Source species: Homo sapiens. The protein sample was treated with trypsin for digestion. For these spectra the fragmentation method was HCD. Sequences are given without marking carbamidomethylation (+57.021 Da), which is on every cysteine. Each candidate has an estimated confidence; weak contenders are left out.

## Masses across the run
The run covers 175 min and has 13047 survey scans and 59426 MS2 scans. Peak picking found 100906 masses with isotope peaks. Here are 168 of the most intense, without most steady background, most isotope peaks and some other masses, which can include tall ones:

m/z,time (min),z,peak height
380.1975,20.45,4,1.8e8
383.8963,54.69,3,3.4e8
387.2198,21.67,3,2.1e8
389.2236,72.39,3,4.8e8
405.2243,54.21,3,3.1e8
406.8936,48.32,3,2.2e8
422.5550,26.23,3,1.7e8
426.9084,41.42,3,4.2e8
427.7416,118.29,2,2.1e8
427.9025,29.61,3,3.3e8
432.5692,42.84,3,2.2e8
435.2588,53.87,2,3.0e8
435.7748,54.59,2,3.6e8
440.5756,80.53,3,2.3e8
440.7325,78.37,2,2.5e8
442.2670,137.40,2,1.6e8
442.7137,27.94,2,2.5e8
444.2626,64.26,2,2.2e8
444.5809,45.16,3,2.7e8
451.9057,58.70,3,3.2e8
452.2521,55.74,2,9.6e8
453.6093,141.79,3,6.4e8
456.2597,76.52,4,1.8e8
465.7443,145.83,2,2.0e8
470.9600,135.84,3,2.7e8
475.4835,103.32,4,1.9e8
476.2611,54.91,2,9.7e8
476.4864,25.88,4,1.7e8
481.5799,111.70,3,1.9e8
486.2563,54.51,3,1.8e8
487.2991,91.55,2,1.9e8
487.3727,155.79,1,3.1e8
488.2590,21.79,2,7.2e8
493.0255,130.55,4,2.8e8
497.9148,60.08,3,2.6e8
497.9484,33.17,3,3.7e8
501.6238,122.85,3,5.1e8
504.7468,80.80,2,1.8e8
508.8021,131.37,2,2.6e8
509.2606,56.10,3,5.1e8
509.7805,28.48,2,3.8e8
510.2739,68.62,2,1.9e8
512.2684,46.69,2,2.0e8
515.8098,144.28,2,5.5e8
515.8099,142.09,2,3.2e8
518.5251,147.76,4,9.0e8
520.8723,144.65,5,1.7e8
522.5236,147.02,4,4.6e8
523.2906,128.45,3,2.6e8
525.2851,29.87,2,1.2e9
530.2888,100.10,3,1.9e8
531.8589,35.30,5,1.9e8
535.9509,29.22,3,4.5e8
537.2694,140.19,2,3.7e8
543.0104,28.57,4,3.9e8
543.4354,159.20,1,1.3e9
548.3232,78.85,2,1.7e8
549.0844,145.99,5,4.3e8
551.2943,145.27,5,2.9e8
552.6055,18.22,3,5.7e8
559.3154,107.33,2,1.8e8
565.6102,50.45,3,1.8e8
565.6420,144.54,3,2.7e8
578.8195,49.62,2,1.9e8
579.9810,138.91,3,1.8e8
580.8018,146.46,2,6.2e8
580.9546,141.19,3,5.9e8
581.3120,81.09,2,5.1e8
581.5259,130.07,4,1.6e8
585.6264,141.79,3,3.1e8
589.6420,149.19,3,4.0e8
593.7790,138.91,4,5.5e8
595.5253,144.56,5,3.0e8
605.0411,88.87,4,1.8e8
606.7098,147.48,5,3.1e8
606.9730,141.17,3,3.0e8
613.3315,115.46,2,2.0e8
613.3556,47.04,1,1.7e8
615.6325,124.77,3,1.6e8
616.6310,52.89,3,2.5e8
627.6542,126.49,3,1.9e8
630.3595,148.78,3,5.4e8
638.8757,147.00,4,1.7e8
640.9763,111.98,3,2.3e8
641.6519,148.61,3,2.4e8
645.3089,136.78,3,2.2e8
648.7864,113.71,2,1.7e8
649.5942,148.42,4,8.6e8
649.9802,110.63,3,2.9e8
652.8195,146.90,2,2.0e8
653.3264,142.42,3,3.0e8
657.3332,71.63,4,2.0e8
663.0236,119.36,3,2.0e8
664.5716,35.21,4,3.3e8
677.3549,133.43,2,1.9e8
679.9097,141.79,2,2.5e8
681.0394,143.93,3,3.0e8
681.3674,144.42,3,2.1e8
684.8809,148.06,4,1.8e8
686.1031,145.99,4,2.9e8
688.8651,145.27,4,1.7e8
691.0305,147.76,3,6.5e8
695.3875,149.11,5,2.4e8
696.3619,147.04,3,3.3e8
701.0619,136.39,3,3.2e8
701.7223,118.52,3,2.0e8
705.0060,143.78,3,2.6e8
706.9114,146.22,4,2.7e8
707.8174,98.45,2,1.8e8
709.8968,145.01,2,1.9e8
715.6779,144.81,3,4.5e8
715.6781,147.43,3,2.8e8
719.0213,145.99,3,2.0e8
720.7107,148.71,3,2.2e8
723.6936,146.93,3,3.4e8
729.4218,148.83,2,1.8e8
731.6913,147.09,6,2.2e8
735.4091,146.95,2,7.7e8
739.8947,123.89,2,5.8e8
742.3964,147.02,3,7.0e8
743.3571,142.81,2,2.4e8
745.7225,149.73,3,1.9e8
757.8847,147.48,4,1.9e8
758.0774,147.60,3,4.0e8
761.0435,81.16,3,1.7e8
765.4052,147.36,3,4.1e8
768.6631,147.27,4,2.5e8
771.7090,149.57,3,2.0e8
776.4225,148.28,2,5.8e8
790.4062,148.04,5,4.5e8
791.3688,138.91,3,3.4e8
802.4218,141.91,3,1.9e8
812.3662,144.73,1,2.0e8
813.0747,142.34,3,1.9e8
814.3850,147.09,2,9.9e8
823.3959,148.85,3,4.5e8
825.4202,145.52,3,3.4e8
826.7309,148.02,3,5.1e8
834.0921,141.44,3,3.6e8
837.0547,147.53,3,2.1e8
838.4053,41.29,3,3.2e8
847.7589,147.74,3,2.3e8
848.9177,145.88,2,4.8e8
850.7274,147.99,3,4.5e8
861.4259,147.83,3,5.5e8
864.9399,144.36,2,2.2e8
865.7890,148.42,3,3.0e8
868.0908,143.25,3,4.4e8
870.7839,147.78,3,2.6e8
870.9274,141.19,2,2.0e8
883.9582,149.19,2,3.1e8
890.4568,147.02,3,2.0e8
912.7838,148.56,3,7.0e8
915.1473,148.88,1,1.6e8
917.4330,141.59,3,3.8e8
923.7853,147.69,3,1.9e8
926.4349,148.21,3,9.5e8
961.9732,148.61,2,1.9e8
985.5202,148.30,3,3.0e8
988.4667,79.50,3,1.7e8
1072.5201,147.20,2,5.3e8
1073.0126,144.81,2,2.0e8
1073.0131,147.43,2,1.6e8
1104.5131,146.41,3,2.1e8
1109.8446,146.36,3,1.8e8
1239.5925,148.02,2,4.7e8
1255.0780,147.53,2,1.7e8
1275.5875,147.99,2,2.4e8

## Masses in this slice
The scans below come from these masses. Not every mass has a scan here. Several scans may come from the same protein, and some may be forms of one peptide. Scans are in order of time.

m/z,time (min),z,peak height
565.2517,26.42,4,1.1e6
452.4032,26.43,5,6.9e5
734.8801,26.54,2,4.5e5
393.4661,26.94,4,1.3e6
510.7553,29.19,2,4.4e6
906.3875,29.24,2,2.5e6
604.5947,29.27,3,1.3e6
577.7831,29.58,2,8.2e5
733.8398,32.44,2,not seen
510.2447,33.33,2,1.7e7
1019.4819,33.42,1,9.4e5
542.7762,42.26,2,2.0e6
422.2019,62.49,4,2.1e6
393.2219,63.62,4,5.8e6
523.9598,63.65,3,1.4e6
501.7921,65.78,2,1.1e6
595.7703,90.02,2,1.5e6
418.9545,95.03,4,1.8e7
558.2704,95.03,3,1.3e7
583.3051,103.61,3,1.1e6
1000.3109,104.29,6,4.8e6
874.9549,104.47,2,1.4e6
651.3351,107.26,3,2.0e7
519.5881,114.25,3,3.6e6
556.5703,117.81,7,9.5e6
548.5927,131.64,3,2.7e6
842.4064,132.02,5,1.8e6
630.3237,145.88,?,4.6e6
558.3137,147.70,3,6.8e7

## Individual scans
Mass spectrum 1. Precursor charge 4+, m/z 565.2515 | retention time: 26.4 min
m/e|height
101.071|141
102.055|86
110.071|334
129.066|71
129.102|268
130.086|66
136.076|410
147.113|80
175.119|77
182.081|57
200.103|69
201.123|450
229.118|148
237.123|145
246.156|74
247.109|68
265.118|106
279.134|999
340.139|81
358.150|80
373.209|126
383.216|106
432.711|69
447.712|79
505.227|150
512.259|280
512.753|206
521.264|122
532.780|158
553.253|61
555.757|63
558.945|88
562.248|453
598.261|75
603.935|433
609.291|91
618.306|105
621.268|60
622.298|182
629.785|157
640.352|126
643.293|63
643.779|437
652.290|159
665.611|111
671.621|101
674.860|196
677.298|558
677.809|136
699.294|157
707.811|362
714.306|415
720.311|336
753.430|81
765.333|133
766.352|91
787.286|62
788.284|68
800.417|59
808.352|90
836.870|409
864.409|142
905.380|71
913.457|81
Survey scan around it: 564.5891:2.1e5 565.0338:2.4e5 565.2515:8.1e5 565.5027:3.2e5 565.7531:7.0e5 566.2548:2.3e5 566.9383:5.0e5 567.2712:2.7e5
Identified fragments:
* 175.12 = y_1
* 246.16 = y_2
* 383.22 = y_3
* 512.26 = y_4
* 640.35 = y_5
* 753.43 = y_6
* 913.46 = y_7
* 521.26 = y_8 2+
* 622.30 = y_10 2+
* 808.35 = y_13 2+
* 836.87 = y_14 2+
* 603.94 = y_15 3+
* 677.30 = y_17 3+
* 720.31 = y_18 3+
* 229.12 = b_2
* 643.29 = b_6
* 671.62 = b_17 3+
* 512.75 = y_8-NH3 2+
* 677.81 = y_11-NH3 2+
* 201.12 = a_2
* 358.15 = GYH internal
* 101.07 = Imm-Q
* 102.06 = Imm-E
* 110.07 = Imm-H
* 136.08 = Imm-Y
Leading candidate: VEGYHGEDQSDQCLKEHAR (confident, 99%)
Source protein: Methylcrotonoyl-CoA carboxylase subunit alpha, mitochondrial (MCCC1, Q96RQ3)

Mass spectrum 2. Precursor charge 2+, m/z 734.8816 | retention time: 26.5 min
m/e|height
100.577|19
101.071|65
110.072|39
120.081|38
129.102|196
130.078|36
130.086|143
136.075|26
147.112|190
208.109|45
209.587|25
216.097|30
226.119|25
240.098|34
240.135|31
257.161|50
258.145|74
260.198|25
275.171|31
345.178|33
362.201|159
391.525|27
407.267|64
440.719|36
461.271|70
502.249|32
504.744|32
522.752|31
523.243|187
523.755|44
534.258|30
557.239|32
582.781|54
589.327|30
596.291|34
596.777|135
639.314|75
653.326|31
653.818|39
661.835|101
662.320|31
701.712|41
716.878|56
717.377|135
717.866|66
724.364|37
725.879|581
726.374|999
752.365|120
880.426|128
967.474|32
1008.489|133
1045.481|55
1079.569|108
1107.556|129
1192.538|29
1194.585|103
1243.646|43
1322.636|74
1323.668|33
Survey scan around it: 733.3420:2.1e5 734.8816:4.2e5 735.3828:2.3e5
Identified fragments:
* 147.11 = y_1
* 275.17 = y_2
* 362.20 = y_3
* 461.27 = y_4
* 589.33 = y_5
* 717.38 = y_6
* 240.10 = b_2
* 752.37 = b_6
* 880.43 = b_7
* 440.72 = b_7 2+
* 1008.49 = b_8
* 504.74 = b_8 2+
* 1107.56 = b_9
* 1194.59 = b_10
* 1322.64 = b_11
* 661.84 = b_11 2+
* 129.10 = y_1-H2O
* 130.09 = y_1-NH3
* 257.16 = y_2-H2O
* 258.15 = y_2-NH3
* 345.18 = y_3-NH3
* 725.88 = parent-H2O 2+
* 726.37 = parent-NH3 2+
* 216.10 = SQ internal
* 101.07 = Imm-Q
Leading candidate: [Gln->pyro-Glu]-QQRENIQQVSQK (probable, 90%)
Source protein: Oxidation resistance protein 1 (OXR1, Q8N573)

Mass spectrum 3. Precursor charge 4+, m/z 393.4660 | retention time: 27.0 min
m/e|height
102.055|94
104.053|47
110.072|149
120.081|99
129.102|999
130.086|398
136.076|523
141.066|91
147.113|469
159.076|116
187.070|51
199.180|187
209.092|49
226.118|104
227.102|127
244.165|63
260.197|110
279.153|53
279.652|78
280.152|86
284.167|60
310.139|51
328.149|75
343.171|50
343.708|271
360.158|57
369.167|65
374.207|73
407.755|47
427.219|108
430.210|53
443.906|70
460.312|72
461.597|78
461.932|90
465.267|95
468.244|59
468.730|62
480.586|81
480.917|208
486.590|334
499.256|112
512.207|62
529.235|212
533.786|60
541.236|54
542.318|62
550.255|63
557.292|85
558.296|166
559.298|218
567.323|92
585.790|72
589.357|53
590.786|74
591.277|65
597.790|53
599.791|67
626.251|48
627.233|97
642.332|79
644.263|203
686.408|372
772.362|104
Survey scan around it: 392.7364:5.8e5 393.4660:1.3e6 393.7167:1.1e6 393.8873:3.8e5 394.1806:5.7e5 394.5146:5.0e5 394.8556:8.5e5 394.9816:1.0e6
Identified fragments:
* 147.11 = y_1
* 260.20 = y_2
* 460.31 = y_4
* 589.36 = y_5
* 686.41 = y_6
* 343.71 = y_6 2+
* 407.76 = y_7 2+
* 465.27 = y_8 2+
* 443.91 = y_11 3+
* 486.59 = y_12 3+
* 129.10 = y_1-H2O
* 130.09 = y_1-NH3
* 597.79 = b_10-H2O 2+
* 310.14 = PET-H2O internal
* 328.15 = PET internal
* 427.22 = PETV internal
* 529.24 = QRED internal
* 102.06 = Imm-E
Leading candidate: IQREDDKPETVIK (confident, 99%)
Source protein: GTP:AMP phosphotransferase AK3, mitochondrial (AK3, Q9UIJ7)

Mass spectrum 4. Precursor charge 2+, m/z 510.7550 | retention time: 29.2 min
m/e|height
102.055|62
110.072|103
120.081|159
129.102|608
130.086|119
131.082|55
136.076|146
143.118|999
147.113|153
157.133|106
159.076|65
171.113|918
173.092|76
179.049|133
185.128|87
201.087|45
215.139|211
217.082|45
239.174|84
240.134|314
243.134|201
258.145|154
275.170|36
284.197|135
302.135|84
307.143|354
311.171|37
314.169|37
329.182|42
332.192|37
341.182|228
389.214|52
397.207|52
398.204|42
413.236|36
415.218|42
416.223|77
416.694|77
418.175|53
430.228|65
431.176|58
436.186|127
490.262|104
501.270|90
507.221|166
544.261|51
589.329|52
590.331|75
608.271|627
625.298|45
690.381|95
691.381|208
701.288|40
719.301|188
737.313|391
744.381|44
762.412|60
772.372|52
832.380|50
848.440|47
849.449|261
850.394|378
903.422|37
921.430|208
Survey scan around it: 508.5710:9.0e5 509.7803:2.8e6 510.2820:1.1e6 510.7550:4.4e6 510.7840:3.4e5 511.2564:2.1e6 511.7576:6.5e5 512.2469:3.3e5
Identified fragments:
* 179.05 = y_1
* 307.14 = y_2
* 436.19 = y_3
* 507.22 = y_4
* 608.27 = y_5
* 737.31 = y_6
* 850.39 = y_7
* 921.43 = y_8
* 171.11 = b_2
* 284.20 = b_3
* 413.24 = b_4
* 418.18 = y_3-H2O
* 719.30 = y_6-H2O
* 832.38 = y_7-H2O
* 416.69 = y_7-H2O 2+
* 903.42 = y_8-H2O
* 143.12 = a_2
* 157.13 = AL-CO internal
* 173.09 = TA internal
* 185.13 = AL internal
* 201.09 = AE internal
* 215.14 = LE-CO internal
* 240.13 = EK-H2O internal
* 243.13 = LE internal
* 258.15 = EK internal
* 302.14 = ETA internal
* 311.17 = AEK-H2O internal
* 314.17 = ALE internal
* 329.18 = AEK internal
* 415.22 = ALET internal
* 430.23 = TAEK internal
* 431.18 = ETAE internal
* 102.06 = Imm-E
Leading candidate: VALETAEKC (confident, 99%)
Source protein: Active breakpoint cluster region-related protein (ABR, Q12979)

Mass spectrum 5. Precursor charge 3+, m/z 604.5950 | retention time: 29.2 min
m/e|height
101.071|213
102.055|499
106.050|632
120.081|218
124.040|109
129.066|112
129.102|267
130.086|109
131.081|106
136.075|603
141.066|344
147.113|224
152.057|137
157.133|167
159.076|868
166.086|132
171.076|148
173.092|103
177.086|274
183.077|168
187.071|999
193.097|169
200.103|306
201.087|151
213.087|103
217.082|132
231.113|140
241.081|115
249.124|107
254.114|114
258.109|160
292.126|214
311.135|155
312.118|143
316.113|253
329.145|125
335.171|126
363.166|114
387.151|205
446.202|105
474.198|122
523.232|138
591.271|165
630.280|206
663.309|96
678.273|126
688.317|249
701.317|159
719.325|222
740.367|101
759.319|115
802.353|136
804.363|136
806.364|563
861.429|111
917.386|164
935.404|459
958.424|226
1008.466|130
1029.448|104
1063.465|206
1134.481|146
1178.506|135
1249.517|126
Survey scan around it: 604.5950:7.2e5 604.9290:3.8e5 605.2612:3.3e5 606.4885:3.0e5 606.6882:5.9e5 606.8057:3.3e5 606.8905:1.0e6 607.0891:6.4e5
Identified fragments:
* 106.05 = y_1
* 177.09 = y_2
* 591.27 = y_5
* 719.33 = y_6
* 806.36 = y_7
* 935.40 = y_8
* 1063.47 = y_9
* 187.07 = b_2
* 316.11 = b_3
* 387.15 = b_4
* 678.27 = b_7
* 701.32 = y_6-H2O
* 917.39 = y_8-H2O
* 523.23 = y_9-H2O 2+
* 159.08 = a_2
* 129.07 = AG internal
* 173.09 = EA-CO internal
* 183.08 = EA-H2O internal
* 200.10 = AQ internal
* 201.09 = EA internal
* 217.08 = ES internal
* 258.11 = QE internal
* 292.13 = AGY internal
* 311.14 = AQE-H2O internal
* 329.15 = AQE internal
* 363.17 = YAQ internal
* 101.07 = Imm-Q
* 102.06 = Imm-E
* 136.08 = Imm-Y
Leading candidate: GEEAAGYAQESQREEAS (confident, 99%)
Source protein: CaM kinase-like vesicle-associated protein (CAMKV, Q8NCB2)

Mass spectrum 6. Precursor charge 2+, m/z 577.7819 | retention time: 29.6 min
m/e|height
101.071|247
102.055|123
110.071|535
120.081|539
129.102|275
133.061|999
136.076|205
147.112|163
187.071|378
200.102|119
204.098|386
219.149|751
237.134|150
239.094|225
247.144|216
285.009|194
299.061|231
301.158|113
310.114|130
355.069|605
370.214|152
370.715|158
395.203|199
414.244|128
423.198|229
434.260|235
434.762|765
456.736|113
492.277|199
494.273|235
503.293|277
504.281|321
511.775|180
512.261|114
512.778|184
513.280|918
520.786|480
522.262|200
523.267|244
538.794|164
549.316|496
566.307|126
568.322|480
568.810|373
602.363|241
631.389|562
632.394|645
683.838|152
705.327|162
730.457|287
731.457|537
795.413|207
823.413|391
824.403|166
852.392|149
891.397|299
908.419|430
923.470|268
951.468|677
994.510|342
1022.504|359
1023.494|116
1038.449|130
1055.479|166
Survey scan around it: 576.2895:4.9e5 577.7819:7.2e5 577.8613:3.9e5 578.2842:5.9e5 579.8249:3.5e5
Identified fragments:
* 133.06 = y_1
* 204.10 = y_2
* 908.42 = y_8
* 1055.48 = y_9
* 247.14 = b_2
* 566.31 = b_4
* 823.41 = b_7
* 951.47 = b_8
* 1022.50 = b_9
* 187.07 = y_2-NH3
* 891.40 = y_8-NH3
* 219.15 = a_2
* 795.41 = a_7
* 923.47 = a_8
* 994.51 = a_9
* 101.07 = Imm-Q
* 102.06 = Imm-E
* 120.08 = Imm-F
* 136.08 = Imm-Y
Leading candidate: VFYREGAQAN (confident, 99%)
Source protein: Methylcrotonoyl-CoA carboxylase subunit alpha, mitochondrial (MCCC1, Q96RQ3)

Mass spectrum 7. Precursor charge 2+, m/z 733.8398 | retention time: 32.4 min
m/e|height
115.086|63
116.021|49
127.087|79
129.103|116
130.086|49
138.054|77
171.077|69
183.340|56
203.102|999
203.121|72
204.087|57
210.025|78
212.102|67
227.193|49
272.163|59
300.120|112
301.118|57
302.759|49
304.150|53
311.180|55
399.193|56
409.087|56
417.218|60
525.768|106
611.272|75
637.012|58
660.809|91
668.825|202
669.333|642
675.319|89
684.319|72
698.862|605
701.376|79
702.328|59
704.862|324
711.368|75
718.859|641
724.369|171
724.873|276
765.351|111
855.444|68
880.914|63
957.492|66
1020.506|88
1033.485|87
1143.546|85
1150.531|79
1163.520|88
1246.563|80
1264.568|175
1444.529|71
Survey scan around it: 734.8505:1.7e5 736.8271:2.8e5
Identified fragments:
* 304.15 = y_3
* 702.33 = y_7
* 1150.53 = y_11
* 203.10 = b_2
* 765.35 = b_7
* 1163.52 = b_11
* 1264.57 = b_12
* 684.32 = y_7-H2O
* 300.12 = b_3-NH3
* 611.27 = b_6-NH3
* 1246.56 = b_12-H2O
Leading candidate: TTNPDVHPTEATPS (likely, 65%)
Source protein: Oxidation resistance protein 1 (OXR1, Q8N573), if the peptide is right

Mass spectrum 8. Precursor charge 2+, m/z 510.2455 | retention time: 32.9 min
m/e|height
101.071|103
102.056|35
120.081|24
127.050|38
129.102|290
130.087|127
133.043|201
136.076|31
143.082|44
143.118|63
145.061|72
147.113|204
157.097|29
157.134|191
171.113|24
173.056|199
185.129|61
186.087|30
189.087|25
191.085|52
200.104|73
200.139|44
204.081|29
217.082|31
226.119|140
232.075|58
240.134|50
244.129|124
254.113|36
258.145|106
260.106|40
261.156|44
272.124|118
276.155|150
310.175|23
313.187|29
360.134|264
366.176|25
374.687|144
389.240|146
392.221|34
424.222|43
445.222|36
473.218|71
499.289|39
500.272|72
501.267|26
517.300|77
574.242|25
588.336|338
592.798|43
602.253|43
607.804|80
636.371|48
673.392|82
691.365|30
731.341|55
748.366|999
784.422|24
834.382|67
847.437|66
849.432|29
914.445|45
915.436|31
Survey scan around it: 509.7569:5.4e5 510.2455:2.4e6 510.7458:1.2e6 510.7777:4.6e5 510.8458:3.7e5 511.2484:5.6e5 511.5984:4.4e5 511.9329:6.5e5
Identified fragments:
* 147.11 = y_1
* 276.16 = y_2
* 389.24 = y_3
* 517.30 = y_4
* 588.34 = y_5
* 748.37 = y_6
* 374.69 = y_6 2+
* 847.44 = y_7
* 424.22 = y_7 2+
* 173.06 = b_2
* 272.12 = b_3
* 129.10 = y_1-H2O
* 130.09 = y_1-NH3
* 258.15 = y_2-H2O
* 499.29 = y_4-H2O
* 500.27 = y_4-NH3
* 731.34 = y_6-NH3
* 366.18 = y_6-NH3 2+
* 254.11 = b_3-H2O
* 145.06 = a_2
* 244.13 = a_3
* 157.10 = GV internal
* 200.10 = AQ internal
* 204.08 = CA-CO internal
* 232.08 = CA internal
* 260.11 = VC internal
* 313.19 = AQI internal
* 360.13 = CAQ internal
* 473.22 = CAQI internal
* 101.07 = Imm-Q
* 102.06 = Imm-E
* 133.04 = Imm-C(cam)
Leading candidate: DGVCAQIEK (confident, 99%)
Source protein: CaM kinase-like vesicle-associated protein (CAMKV, Q8NCB2)

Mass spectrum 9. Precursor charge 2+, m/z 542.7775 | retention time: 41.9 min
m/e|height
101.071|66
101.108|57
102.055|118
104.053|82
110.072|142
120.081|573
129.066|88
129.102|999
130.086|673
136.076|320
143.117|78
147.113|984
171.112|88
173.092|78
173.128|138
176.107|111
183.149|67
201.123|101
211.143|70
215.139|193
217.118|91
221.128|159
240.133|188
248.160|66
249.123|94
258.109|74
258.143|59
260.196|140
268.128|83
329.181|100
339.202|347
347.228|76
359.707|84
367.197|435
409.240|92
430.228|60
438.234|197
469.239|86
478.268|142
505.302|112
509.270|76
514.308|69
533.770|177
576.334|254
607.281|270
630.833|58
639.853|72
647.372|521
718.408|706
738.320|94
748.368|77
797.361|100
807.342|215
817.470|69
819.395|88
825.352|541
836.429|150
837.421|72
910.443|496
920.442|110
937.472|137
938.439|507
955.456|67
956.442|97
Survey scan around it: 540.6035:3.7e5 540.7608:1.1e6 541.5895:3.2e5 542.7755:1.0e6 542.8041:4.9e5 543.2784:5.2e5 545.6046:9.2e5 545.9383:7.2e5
Identified fragments:
* 147.11 = y_1
* 260.20 = y_2
* 347.23 = y_3
* 478.27 = y_4
* 836.43 = y_7
* 937.47 = y_8
* 469.24 = y_8 2+
* 249.12 = b_2
* 607.28 = b_5
* 738.32 = b_6
* 825.35 = b_7
* 938.44 = b_8
* 129.10 = y_1-H2O
* 130.09 = y_1-NH3
* 819.40 = y_7-NH3
* 807.34 = b_7-H2O
* 221.13 = a_2
* 797.36 = a_7
* 910.44 = a_8
* 533.77 = parent-H2O 2+
* 173.13 = SL-CO internal
* 201.12 = SL internal
* 101.11 = Imm-K
* 104.05 = Imm-M
* 120.08 = Imm-F
Leading candidate: FTSRDMSLK (confident, 99%)
Source protein: Active breakpoint cluster region-related protein (ABR, Q12979)

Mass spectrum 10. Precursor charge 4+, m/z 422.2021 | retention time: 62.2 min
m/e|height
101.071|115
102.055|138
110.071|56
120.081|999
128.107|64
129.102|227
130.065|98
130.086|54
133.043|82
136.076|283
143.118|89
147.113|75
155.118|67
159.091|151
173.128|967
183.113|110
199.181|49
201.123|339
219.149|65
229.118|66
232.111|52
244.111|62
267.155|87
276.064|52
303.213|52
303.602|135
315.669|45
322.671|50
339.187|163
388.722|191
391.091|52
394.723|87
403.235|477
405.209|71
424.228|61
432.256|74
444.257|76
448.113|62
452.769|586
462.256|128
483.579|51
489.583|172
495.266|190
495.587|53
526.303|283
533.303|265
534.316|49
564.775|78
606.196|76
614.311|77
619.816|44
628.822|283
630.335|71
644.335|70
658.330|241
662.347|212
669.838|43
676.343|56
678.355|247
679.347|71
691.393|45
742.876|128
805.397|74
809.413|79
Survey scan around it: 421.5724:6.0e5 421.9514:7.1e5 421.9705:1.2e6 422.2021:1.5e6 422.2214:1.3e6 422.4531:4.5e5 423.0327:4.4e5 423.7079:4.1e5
Identified fragments:
* 147.11 = y_1
* 403.24 = y_7 2+
* 452.77 = y_8 2+
* 526.30 = y_9 2+
* 276.06 = b_2
* 391.09 = b_3
* 448.11 = b_4
* 129.10 = y_1-H2O
* 130.09 = y_1-NH3
* 394.72 = y_7-NH3 2+
* 444.26 = y_8-NH3 2+
* 133.04 = a_1
* 120.08 = Imm-F
* 159.09 = Imm-W
Leading candidate: CDDGWFVGTSRRTK isolated at M+1 (confident, 99%)
Source protein: Sorbin and SH3 domain-containing protein 1 (SORBS1, Q9BX66) (or a close relative)

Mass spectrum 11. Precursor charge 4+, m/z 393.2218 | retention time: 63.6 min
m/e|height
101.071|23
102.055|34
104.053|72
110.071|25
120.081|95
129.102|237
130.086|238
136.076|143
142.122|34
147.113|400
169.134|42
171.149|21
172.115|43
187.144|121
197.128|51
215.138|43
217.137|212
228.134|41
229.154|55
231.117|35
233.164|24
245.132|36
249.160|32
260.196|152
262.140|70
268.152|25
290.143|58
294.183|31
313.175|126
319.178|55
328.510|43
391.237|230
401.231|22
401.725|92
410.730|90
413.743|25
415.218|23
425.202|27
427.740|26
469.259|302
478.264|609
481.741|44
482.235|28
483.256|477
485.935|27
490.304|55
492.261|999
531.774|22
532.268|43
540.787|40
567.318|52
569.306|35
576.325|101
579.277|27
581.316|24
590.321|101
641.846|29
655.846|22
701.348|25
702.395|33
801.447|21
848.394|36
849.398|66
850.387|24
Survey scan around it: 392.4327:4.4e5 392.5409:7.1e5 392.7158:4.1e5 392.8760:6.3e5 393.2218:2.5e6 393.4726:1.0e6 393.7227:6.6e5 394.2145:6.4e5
Identified fragments:
* 147.11 = y_1
* 260.20 = y_2
* 391.24 = y_3
* 490.30 = y_4
* 294.18 = y_5 2+
* 410.73 = b_7 2+
* 492.26 = b_8 2+
* 328.51 = b_8 3+
* 540.79 = b_9 2+
* 590.32 = b_10 2+
* 655.85 = b_11 2+
* 129.10 = y_1-H2O
* 130.09 = y_1-NH3
* 401.73 = b_7-H2O 2+
* 483.26 = b_8-H2O 2+
* 581.32 = b_10-H2O 2+
* 102.06 = a_1
* 169.13 = PV-CO internal
* 197.13 = PV internal
* 217.14 = MI-CO internal
* 231.12 = VM internal
* 245.13 = MI internal
* 104.05 = Imm-M
* 110.07 = Imm-H
* 136.08 = Imm-Y
Leading candidate: EHARRIGYPVMIK (confident, 99%)
Source protein: Methylcrotonoyl-CoA carboxylase subunit alpha, mitochondrial (MCCC1, Q96RQ3)

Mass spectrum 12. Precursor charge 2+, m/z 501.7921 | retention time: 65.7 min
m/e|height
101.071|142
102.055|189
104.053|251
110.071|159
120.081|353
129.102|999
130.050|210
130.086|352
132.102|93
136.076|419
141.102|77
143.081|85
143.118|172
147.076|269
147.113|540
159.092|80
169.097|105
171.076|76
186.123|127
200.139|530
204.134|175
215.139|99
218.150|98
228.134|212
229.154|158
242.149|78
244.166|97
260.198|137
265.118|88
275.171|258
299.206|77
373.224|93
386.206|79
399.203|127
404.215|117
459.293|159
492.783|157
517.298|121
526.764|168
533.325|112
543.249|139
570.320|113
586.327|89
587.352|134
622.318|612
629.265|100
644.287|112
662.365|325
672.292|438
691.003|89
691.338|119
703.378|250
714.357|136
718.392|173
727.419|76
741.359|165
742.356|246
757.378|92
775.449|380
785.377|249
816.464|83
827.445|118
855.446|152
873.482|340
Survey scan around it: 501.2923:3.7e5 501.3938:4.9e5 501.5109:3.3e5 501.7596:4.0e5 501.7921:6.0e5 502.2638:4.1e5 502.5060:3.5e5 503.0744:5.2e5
Identified fragments:
* 147.11 = y_1
* 204.13 = y_2
* 275.17 = y_3
* 404.22 = y_4
* 517.30 = y_5
* 703.38 = y_6
* 816.46 = y_7
* 873.48 = y_8
* 186.12 = b_2
* 299.21 = b_3
* 727.42 = b_6
* 129.10 = y_1-H2O
* 130.09 = y_1-NH3
* 386.21 = y_4-H2O
* 169.10 = b_2-NH3
* 492.78 = parent-NH3 2+
* 102.06 = Imm-E
* 159.09 = Imm-W
Leading candidate: KGIWLEAGK isolated at M+1 (probable, 90%) or NLIEVMRK (unlikely, 5%)
Another sequence also explains some of the peaks.

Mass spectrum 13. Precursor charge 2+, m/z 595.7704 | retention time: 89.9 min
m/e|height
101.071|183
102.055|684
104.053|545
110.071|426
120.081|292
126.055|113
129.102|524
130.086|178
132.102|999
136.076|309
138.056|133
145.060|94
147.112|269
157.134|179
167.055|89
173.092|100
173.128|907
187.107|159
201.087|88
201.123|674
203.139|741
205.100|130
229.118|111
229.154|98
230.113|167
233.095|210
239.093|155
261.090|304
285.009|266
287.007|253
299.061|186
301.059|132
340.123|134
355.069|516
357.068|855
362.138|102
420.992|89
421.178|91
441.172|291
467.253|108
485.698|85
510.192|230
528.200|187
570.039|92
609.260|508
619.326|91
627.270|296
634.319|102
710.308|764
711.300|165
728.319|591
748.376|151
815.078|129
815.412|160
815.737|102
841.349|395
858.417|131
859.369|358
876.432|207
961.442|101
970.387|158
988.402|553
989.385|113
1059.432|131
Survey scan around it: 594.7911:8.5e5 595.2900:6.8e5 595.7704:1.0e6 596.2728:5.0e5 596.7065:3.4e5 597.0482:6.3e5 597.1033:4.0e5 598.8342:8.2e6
Identified fragments:
* 132.10 = y_1
* 203.14 = y_2
* 340.12 = b_3
* 441.17 = b_4
* 528.20 = b_5
* 627.27 = b_6
* 728.32 = b_7
* 859.37 = b_8
* 988.40 = b_9
* 1059.43 = b_10
* 510.19 = b_5-H2O
* 609.26 = b_6-H2O
* 710.31 = b_7-H2O
* 841.35 = b_8-H2O
* 421.18 = b_8-H2O 2+
* 970.39 = b_9-H2O
* 485.70 = b_9-H2O 2+
* 173.09 = EA-CO internal
* 173.13 = VT-CO internal
* 187.11 = SV internal
* 201.09 = EA internal
* 201.12 = VT internal
* 205.10 = TM-CO internal
* 233.10 = TM internal
* 261.09 = ME internal
* 362.14 = TME internal
* 102.06 = Imm-E
* 104.05 = Imm-M
* 110.07 = Imm-H
Leading candidate: DSHTSVTMEAL (confident, 99%)
Source protein: Active breakpoint cluster region-related protein (ABR, Q12979)

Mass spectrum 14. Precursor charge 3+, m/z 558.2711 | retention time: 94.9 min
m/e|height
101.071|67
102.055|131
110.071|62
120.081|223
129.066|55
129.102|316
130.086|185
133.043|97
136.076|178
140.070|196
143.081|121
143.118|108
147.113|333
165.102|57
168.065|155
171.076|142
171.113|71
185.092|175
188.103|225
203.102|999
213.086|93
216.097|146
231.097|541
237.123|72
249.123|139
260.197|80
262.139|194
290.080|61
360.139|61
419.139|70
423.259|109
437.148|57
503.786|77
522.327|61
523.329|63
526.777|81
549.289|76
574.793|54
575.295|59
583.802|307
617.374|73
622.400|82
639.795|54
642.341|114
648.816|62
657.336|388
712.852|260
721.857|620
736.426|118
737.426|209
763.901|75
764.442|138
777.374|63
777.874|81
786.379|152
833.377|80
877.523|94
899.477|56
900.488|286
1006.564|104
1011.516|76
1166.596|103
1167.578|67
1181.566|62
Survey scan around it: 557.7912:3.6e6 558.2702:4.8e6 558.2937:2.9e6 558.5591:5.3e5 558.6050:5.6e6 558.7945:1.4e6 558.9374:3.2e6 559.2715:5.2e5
Identified fragments:
* 147.11 = y_1
* 262.14 = y_2
* 617.37 = y_5
* 764.44 = y_6
* 877.52 = y_7
* 1006.56 = y_8
* 503.79 = y_8 2+
* 1166.60 = y_9
* 583.80 = y_9 2+
* 657.34 = y_10 2+
* 721.86 = y_11 2+
* 786.38 = y_12 2+
* 231.10 = b_2
* 360.14 = b_3
* 129.10 = y_1-H2O
* 130.09 = y_1-NH3
* 574.79 = y_9-H2O 2+
* 648.82 = y_10-NH3 2+
* 712.85 = y_11-H2O 2+
* 777.37 = y_12-H2O 2+
* 213.09 = b_2-H2O
* 203.10 = a_2
* 290.08 = CE internal
* 419.14 = EFC-H2O internal
* 437.15 = EFC internal
* 102.06 = Imm-E
* 120.08 = Imm-F
* 133.04 = Imm-C(cam)
* 575.30 = y_9-H2O 2+ isotope
* 777.87 = y_12-H2O 2+ isotope
Leading candidate: TEEFCEIFRAKDK (confident, 99%)
Source protein: CaM kinase-like vesicle-associated protein (CAMKV, Q8NCB2)

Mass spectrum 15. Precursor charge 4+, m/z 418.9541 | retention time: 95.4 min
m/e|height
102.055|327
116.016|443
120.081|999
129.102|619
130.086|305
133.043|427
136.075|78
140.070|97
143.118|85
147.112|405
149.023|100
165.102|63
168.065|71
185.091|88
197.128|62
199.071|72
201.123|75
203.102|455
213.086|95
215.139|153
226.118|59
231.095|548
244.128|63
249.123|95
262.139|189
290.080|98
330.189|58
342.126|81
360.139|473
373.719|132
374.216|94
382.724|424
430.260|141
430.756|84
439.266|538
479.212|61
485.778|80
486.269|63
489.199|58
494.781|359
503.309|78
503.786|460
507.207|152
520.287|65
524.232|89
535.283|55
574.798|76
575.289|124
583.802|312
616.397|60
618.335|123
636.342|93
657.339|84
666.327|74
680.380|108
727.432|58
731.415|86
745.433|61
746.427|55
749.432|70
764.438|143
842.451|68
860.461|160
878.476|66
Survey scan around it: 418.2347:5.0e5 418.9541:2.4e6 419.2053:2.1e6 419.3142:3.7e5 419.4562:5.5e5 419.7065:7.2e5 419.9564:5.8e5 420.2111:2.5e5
The same neutral mass as scan 14, in a different charge state and at about the same time. Recurring here: that scan's b_2, b_3, y_1, y_2, y_6, y_8 2+, y_9 2+ and y_10 2+.
Identified fragments:
* 147.11 = y_1
* 262.14 = y_2
* 764.44 = y_6
* 382.72 = y_6 2+
* 439.27 = y_7 2+
* 503.79 = y_8 2+
* 583.80 = y_9 2+
* 657.34 = y_10 2+
* 231.10 = b_2
* 360.14 = b_3
* 507.21 = b_4
* 129.10 = y_1-H2O
* 130.09 = y_1-NH3
* 244.13 = y_2-H2O
* 746.43 = y_6-H2O
* 373.72 = y_6-H2O 2+
* 430.26 = y_7-H2O 2+
* 430.76 = y_7-NH3 2+
* 494.78 = y_8-H2O 2+
* 574.80 = y_9-H2O 2+
* 575.29 = y_9-NH3 2+
* 213.09 = b_2-H2O
* 342.13 = b_3-H2O
* 489.20 = b_4-H2O
* 203.10 = a_2
* 479.21 = a_4
* 290.08 = CE internal
* 503.31 = FRAK internal
* 102.06 = Imm-E
* 120.08 = Imm-F
* 133.04 = Imm-C(cam)
Leading candidate: TEEFCEIFRAKDK (confident, 99%)
Source protein: CaM kinase-like vesicle-associated protein (CAMKV, Q8NCB2)

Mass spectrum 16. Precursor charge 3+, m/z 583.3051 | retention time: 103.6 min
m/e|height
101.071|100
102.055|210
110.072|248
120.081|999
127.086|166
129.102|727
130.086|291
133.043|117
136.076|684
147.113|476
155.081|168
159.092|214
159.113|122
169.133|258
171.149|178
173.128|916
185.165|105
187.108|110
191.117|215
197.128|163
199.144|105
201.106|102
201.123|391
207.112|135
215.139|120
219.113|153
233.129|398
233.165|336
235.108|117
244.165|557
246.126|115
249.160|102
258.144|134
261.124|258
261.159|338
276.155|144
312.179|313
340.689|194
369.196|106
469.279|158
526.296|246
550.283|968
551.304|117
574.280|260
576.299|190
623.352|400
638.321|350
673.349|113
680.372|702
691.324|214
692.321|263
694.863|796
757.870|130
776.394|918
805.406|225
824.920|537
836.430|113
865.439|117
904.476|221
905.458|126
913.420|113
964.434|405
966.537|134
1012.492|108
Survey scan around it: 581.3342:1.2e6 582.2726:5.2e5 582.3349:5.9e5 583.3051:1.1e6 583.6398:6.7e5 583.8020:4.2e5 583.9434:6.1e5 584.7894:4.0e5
Identified fragments:
* 147.11 = y_1
* 276.16 = y_2
* 638.32 = y_10 2+
* 694.86 = y_11 2+
* 776.39 = y_12 2+
* 824.92 = y_13 2+
* 550.28 = y_13 3+
* 197.13 = b_2
* 129.10 = y_1-H2O
* 130.09 = y_1-NH3
* 258.14 = y_2-H2O
* 169.13 = a_2
* 101.07 = Imm-Q
* 102.06 = Imm-E
* 133.04 = Imm-C(cam)
* 136.08 = Imm-Y
Leading candidate: VPYIVRQCVEEVEK (probable, 90%)
Source protein: Active breakpoint cluster region-related protein (ABR, Q12979)
Probably mixed in: FAFSSEDEGVGPGPAGPK [z=3] - b_2 219.11, y_2 244.17, y_5 469.28, y_6 526.30, y_7 623.35, y_8 680.37

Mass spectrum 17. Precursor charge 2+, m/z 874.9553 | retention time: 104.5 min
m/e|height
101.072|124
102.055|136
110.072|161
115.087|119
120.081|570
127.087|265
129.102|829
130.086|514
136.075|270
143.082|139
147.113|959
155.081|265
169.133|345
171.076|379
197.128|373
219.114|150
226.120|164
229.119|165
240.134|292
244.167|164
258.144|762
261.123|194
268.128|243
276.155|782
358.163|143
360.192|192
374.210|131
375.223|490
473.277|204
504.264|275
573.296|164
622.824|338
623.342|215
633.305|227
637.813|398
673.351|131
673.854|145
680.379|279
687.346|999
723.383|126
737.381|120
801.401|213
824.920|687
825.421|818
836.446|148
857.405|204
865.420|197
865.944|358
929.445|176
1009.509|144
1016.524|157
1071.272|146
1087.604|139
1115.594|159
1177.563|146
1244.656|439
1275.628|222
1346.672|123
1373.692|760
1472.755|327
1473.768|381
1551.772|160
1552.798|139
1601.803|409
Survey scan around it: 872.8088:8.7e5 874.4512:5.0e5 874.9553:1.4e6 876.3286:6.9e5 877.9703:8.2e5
Identified fragments:
* 147.11 = y_1
* 276.16 = y_2
* 375.22 = y_3
* 504.26 = y_4
* 633.31 = y_5
* 1275.63 = y_10
* 1551.77 = y_12
* 824.92 = y_13 2+
* 197.13 = b_2
* 360.19 = b_3
* 473.28 = b_4
* 1016.52 = b_8
* 1115.59 = b_9
* 1244.66 = b_10
* 622.82 = b_10 2+
* 1373.69 = b_11
* 687.35 = b_11 2+
* 1472.76 = b_12
* 1601.80 = b_13
* 801.40 = b_13 2+
* 129.10 = y_1-H2O
* 130.09 = y_1-NH3
* 258.14 = y_2-H2O
* 169.13 = a_2
* 1087.60 = a_9
* 865.94 = parent-NH3 2+
* 229.12 = VE internal
* 261.12 = PY internal
* 358.16 = VEE internal
* 101.07 = Imm-Q
* 102.06 = Imm-E
* 136.08 = Imm-Y
* 825.42 = y_13 2+ isotope
* 1473.77 = b_12 isotope
Leading candidate: VPYIVRQCVEEVEK isolated at M+1 (confident, 99%)
Source protein: Active breakpoint cluster region-related protein (ABR, Q12979)

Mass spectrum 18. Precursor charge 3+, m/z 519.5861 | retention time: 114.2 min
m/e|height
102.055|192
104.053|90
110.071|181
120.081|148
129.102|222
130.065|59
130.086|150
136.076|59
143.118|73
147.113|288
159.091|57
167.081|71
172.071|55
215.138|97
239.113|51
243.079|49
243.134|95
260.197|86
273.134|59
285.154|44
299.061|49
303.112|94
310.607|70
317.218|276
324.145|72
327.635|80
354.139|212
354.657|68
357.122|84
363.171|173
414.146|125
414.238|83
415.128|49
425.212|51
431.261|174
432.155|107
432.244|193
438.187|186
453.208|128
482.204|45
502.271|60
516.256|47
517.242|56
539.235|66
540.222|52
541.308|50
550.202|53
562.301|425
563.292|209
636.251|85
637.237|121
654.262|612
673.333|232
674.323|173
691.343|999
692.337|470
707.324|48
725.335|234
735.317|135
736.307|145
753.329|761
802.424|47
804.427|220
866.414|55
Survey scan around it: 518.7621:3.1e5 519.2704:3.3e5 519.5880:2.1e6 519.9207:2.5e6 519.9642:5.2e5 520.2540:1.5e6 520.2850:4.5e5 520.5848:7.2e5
Identified fragments:
* 147.11 = y_1
* 260.20 = y_2
* 317.22 = y_3
* 431.26 = y_4
* 562.30 = y_5
* 691.34 = y_6
* 804.43 = y_7
* 438.19 = b_3
* 539.24 = b_4
* 654.26 = b_5
* 327.64 = b_5 2+
* 753.33 = b_6
* 866.41 = b_7
* 129.10 = y_1-H2O
* 130.09 = y_1-NH3
* 414.24 = y_4-NH3
* 673.33 = y_6-H2O
* 674.32 = y_6-NH3
* 636.25 = b_5-H2O
* 637.24 = b_5-NH3
* 735.32 = b_6-H2O
* 736.31 = b_6-NH3
* 273.13 = a_2
* 725.34 = a_6
* 172.07 = NG internal
* 215.14 = IE-CO internal
* 239.11 = HT internal
* 243.13 = IE internal
* 285.15 = NGI internal
* 303.11 = MNG internal
* 324.15 = WH internal
* 354.14 = HTD internal
* 432.16 = EMNG internal
* 453.21 = HTDV internal
* 540.22 = WHTD internal
* 102.06 = Imm-E
* 104.05 = Imm-M
* 110.07 = Imm-H
* 159.09 = Imm-W
Leading candidate: NWHTDVIEMNGIK (confident, 99%)
Source protein: Active breakpoint cluster region-related protein (ABR, Q12979)

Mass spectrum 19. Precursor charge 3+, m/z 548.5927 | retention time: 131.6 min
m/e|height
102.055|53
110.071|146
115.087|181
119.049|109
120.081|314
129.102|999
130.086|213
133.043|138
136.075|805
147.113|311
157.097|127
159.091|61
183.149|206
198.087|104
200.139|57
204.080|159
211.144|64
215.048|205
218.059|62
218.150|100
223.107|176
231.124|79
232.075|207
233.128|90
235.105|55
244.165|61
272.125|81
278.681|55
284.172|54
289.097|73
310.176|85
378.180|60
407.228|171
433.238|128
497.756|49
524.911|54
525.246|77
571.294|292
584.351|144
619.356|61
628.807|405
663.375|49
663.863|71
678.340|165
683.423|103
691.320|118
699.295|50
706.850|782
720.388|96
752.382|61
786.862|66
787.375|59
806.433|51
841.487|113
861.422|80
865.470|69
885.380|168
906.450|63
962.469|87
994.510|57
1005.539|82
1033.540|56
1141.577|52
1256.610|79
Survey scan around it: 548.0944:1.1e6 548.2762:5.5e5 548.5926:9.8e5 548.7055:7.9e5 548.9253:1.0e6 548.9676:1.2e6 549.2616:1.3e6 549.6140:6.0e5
Identified fragments:
* 147.11 = y_1
* 218.15 = y_2
* 378.18 = y_3
* 525.25 = y_4
* 752.38 = y_6
* 865.47 = y_7
* 433.24 = y_7 2+
* 994.51 = y_8
* 497.76 = y_8 2+
* 1141.58 = y_9
* 571.29 = y_9 2+
* 1256.61 = y_10
* 628.81 = y_10 2+
* 678.34 = y_11 2+
* 706.85 = y_12 2+
* 786.86 = y_13 2+
* 524.91 = y_13 3+
* 232.08 = b_2
* 289.10 = b_3
* 129.10 = y_1-H2O
* 130.09 = y_1-NH3
* 200.14 = y_2-H2O
* 204.08 = a_2
* 272.13 = GVD internal
* 102.06 = Imm-E
* 120.08 = Imm-F
* 133.04 = Imm-C(cam)
Leading candidate: ACGVDFEIRAFCAK (confident, 99%)
Source protein: Beta-arrestin-2 (ARRB2, P32121)
Probably mixed in: NIRTVVTGIEMFHK [z=3] - y_2 284.17, b_5 584.35, b_6 683.42, y_5 691.32, b_8 841.49, y_7 861.42, y_8 962.47

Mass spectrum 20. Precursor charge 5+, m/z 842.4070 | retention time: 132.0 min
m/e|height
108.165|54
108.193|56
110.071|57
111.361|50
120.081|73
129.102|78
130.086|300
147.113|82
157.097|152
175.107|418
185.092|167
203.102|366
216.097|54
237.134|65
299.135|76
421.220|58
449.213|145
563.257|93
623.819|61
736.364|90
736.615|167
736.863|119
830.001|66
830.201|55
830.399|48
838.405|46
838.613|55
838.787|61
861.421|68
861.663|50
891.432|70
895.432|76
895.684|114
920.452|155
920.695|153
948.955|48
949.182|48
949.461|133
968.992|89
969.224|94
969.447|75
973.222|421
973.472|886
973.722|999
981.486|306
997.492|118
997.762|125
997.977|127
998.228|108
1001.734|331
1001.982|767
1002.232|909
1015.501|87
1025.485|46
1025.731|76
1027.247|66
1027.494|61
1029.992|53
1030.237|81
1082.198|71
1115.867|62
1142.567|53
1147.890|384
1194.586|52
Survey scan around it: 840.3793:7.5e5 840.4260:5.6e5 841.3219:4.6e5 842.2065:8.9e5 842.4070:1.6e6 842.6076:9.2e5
Identified fragments:
* 147.11 = y_1
* 981.49 = y_27 3+
* 1147.89 = y_32 3+
* 203.10 = b_2
* 129.10 = y_1-H2O
* 130.09 = y_1-NH3
* 185.09 = b_2-H2O
* 299.14 = b_3-H2O
* 175.11 = a_2
* 838.41 = parent-H2O 5+
* 838.61 = parent-NH3 5+
* 449.21 = PDVH internal
* 110.07 = Imm-H
* 120.08 = Imm-F
Leading candidate: TTNPDVHPTEATPSSTFTGIRPARVVSSTSEEEEAFTEK isolated at M+2 (possible, 60%)
Source protein: Oxidation resistance protein 1 (OXR1, Q8N573), if the peptide is right

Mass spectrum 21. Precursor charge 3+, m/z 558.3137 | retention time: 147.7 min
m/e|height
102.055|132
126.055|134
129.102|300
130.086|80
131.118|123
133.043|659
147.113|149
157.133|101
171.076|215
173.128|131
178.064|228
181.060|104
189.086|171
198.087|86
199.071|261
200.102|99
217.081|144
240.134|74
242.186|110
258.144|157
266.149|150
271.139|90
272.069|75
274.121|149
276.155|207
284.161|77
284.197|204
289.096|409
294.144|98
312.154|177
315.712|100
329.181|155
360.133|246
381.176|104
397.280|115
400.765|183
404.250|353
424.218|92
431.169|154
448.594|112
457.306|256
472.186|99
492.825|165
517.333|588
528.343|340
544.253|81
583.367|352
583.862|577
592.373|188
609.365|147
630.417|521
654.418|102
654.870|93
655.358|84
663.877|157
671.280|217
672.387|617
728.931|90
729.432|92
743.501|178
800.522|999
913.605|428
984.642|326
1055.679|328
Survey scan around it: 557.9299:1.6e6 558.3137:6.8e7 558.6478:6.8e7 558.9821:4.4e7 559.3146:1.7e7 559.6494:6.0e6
Identified fragments:
* 147.11 = y_1
* 276.16 = y_2
* 404.25 = y_3
* 517.33 = y_4
* 630.42 = y_5
* 315.71 = y_5 2+
* 743.50 = y_6
* 800.52 = y_7
* 400.77 = y_7 2+
* 913.61 = y_8
* 457.31 = y_8 2+
* 984.64 = y_9
* 492.83 = y_9 2+
* 1055.68 = y_10
* 528.34 = y_10 2+
* 592.37 = y_11 2+
* 672.39 = y_12 2+
* 448.59 = y_12 3+
* 728.93 = y_13 2+
* 217.08 = b_2
* 129.10 = y_1-H2O
* 130.09 = y_1-NH3
* 258.14 = y_2-H2O
* 583.37 = y_11-H2O 2+
* 583.86 = y_11-NH3 2+
* 663.88 = y_12-NH3 2+
* 199.07 = b_2-H2O
* 312.15 = b_3-H2O
* 472.19 = b_4-H2O
* 671.28 = b_6-H2O
* 102.06 = a_1
* 189.09 = a_2
* 200.10 = QA internal
* 242.19 = LK internal
* 271.14 = QAA internal
* 274.12 = LC internal
* 284.20 = LGL internal
* 289.10 = CQ internal
* 360.13 = CQA internal
* 397.28 = LGLI internal
* 431.17 = CQAA internal
* 133.04 = Imm-C(cam)
* 729.43 = y_13 2+ isotope
Leading candidate: ESLCQAALGLILKEK (confident, 99%)
Source protein: Methylcrotonoyl-CoA carboxylase subunit alpha, mitochondrial (MCCC1, Q96RQ3)

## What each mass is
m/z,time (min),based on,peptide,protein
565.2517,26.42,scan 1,VEGYHGEDQSDQCLKEHAR,MCCC1
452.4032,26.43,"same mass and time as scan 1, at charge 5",VEGYHGEDQSDQCLKEHAR,MCCC1
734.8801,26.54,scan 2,[Gln->pyro-Glu]-QQRENIQQVSQK,OXR1
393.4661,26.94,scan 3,IQREDDKPETVIK,AK3
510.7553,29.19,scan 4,VALETAEKC,ABR
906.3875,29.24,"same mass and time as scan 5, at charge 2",GEEAAGYAQESQREEAS,CAMKV
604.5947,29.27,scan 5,GEEAAGYAQESQREEAS,CAMKV
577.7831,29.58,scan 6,VFYREGAQAN,MCCC1
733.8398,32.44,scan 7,TTNPDVHPTEATPS (uncertain),"OXR1, if the peptide is right"
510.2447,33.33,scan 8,DGVCAQIEK,CAMKV
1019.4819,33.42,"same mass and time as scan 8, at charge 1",DGVCAQIEK,CAMKV
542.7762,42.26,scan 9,FTSRDMSLK,ABR
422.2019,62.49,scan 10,CDDGWFVGTSRRTK isolated at M+1,SORBS1 (or a close relative)
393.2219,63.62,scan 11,EHARRIGYPVMIK,MCCC1
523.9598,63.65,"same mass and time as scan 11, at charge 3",EHARRIGYPVMIK,MCCC1
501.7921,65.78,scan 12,KGIWLEAGK isolated at M+1,-
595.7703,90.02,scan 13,DSHTSVTMEAL,ABR
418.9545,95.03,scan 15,TEEFCEIFRAKDK,CAMKV
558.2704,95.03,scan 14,TEEFCEIFRAKDK,CAMKV
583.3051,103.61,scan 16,VPYIVRQCVEEVEK,ABR
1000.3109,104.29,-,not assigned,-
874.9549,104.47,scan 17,VPYIVRQCVEEVEK isolated at M+1,ABR
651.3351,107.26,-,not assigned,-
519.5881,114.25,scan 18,NWHTDVIEMNGIK,ABR
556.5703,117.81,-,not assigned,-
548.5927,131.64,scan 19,ACGVDFEIRAFCAK,ARRB2
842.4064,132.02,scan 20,TTNPDVHPTEATPSSTFTGIRPARVVSSTSEEEEAFTEK isolated at M+2 (uncertain),"OXR1, if the peptide is right"
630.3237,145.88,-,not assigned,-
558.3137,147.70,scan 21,ESLCQAALGLILKEK,MCCC1

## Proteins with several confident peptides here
- Scans 1, 6, 11 and 21: 4 peptides of Methylcrotonoyl-CoA carboxylase subunit alpha, mitochondrial (MCCC1, Q96RQ3). These scans cover residues 178-205, 506-520 and 697-706 of its 725 residues.
- Scans 4, 9, 13, 16, 17 and 18: 5 peptides of Active breakpoint cluster region-related protein (ABR, Q12979). These scans cover residues 193-201, 225-235, 607-619, 626-634 and 660-673 of its 859 residues.
- Scans 5, 8, 14 and 15: 3 peptides of CaM kinase-like vesicle-associated protein (CAMKV, Q8NCB2). These scans cover residues 32-44, 298-306 and 485-501 of its 501 residues.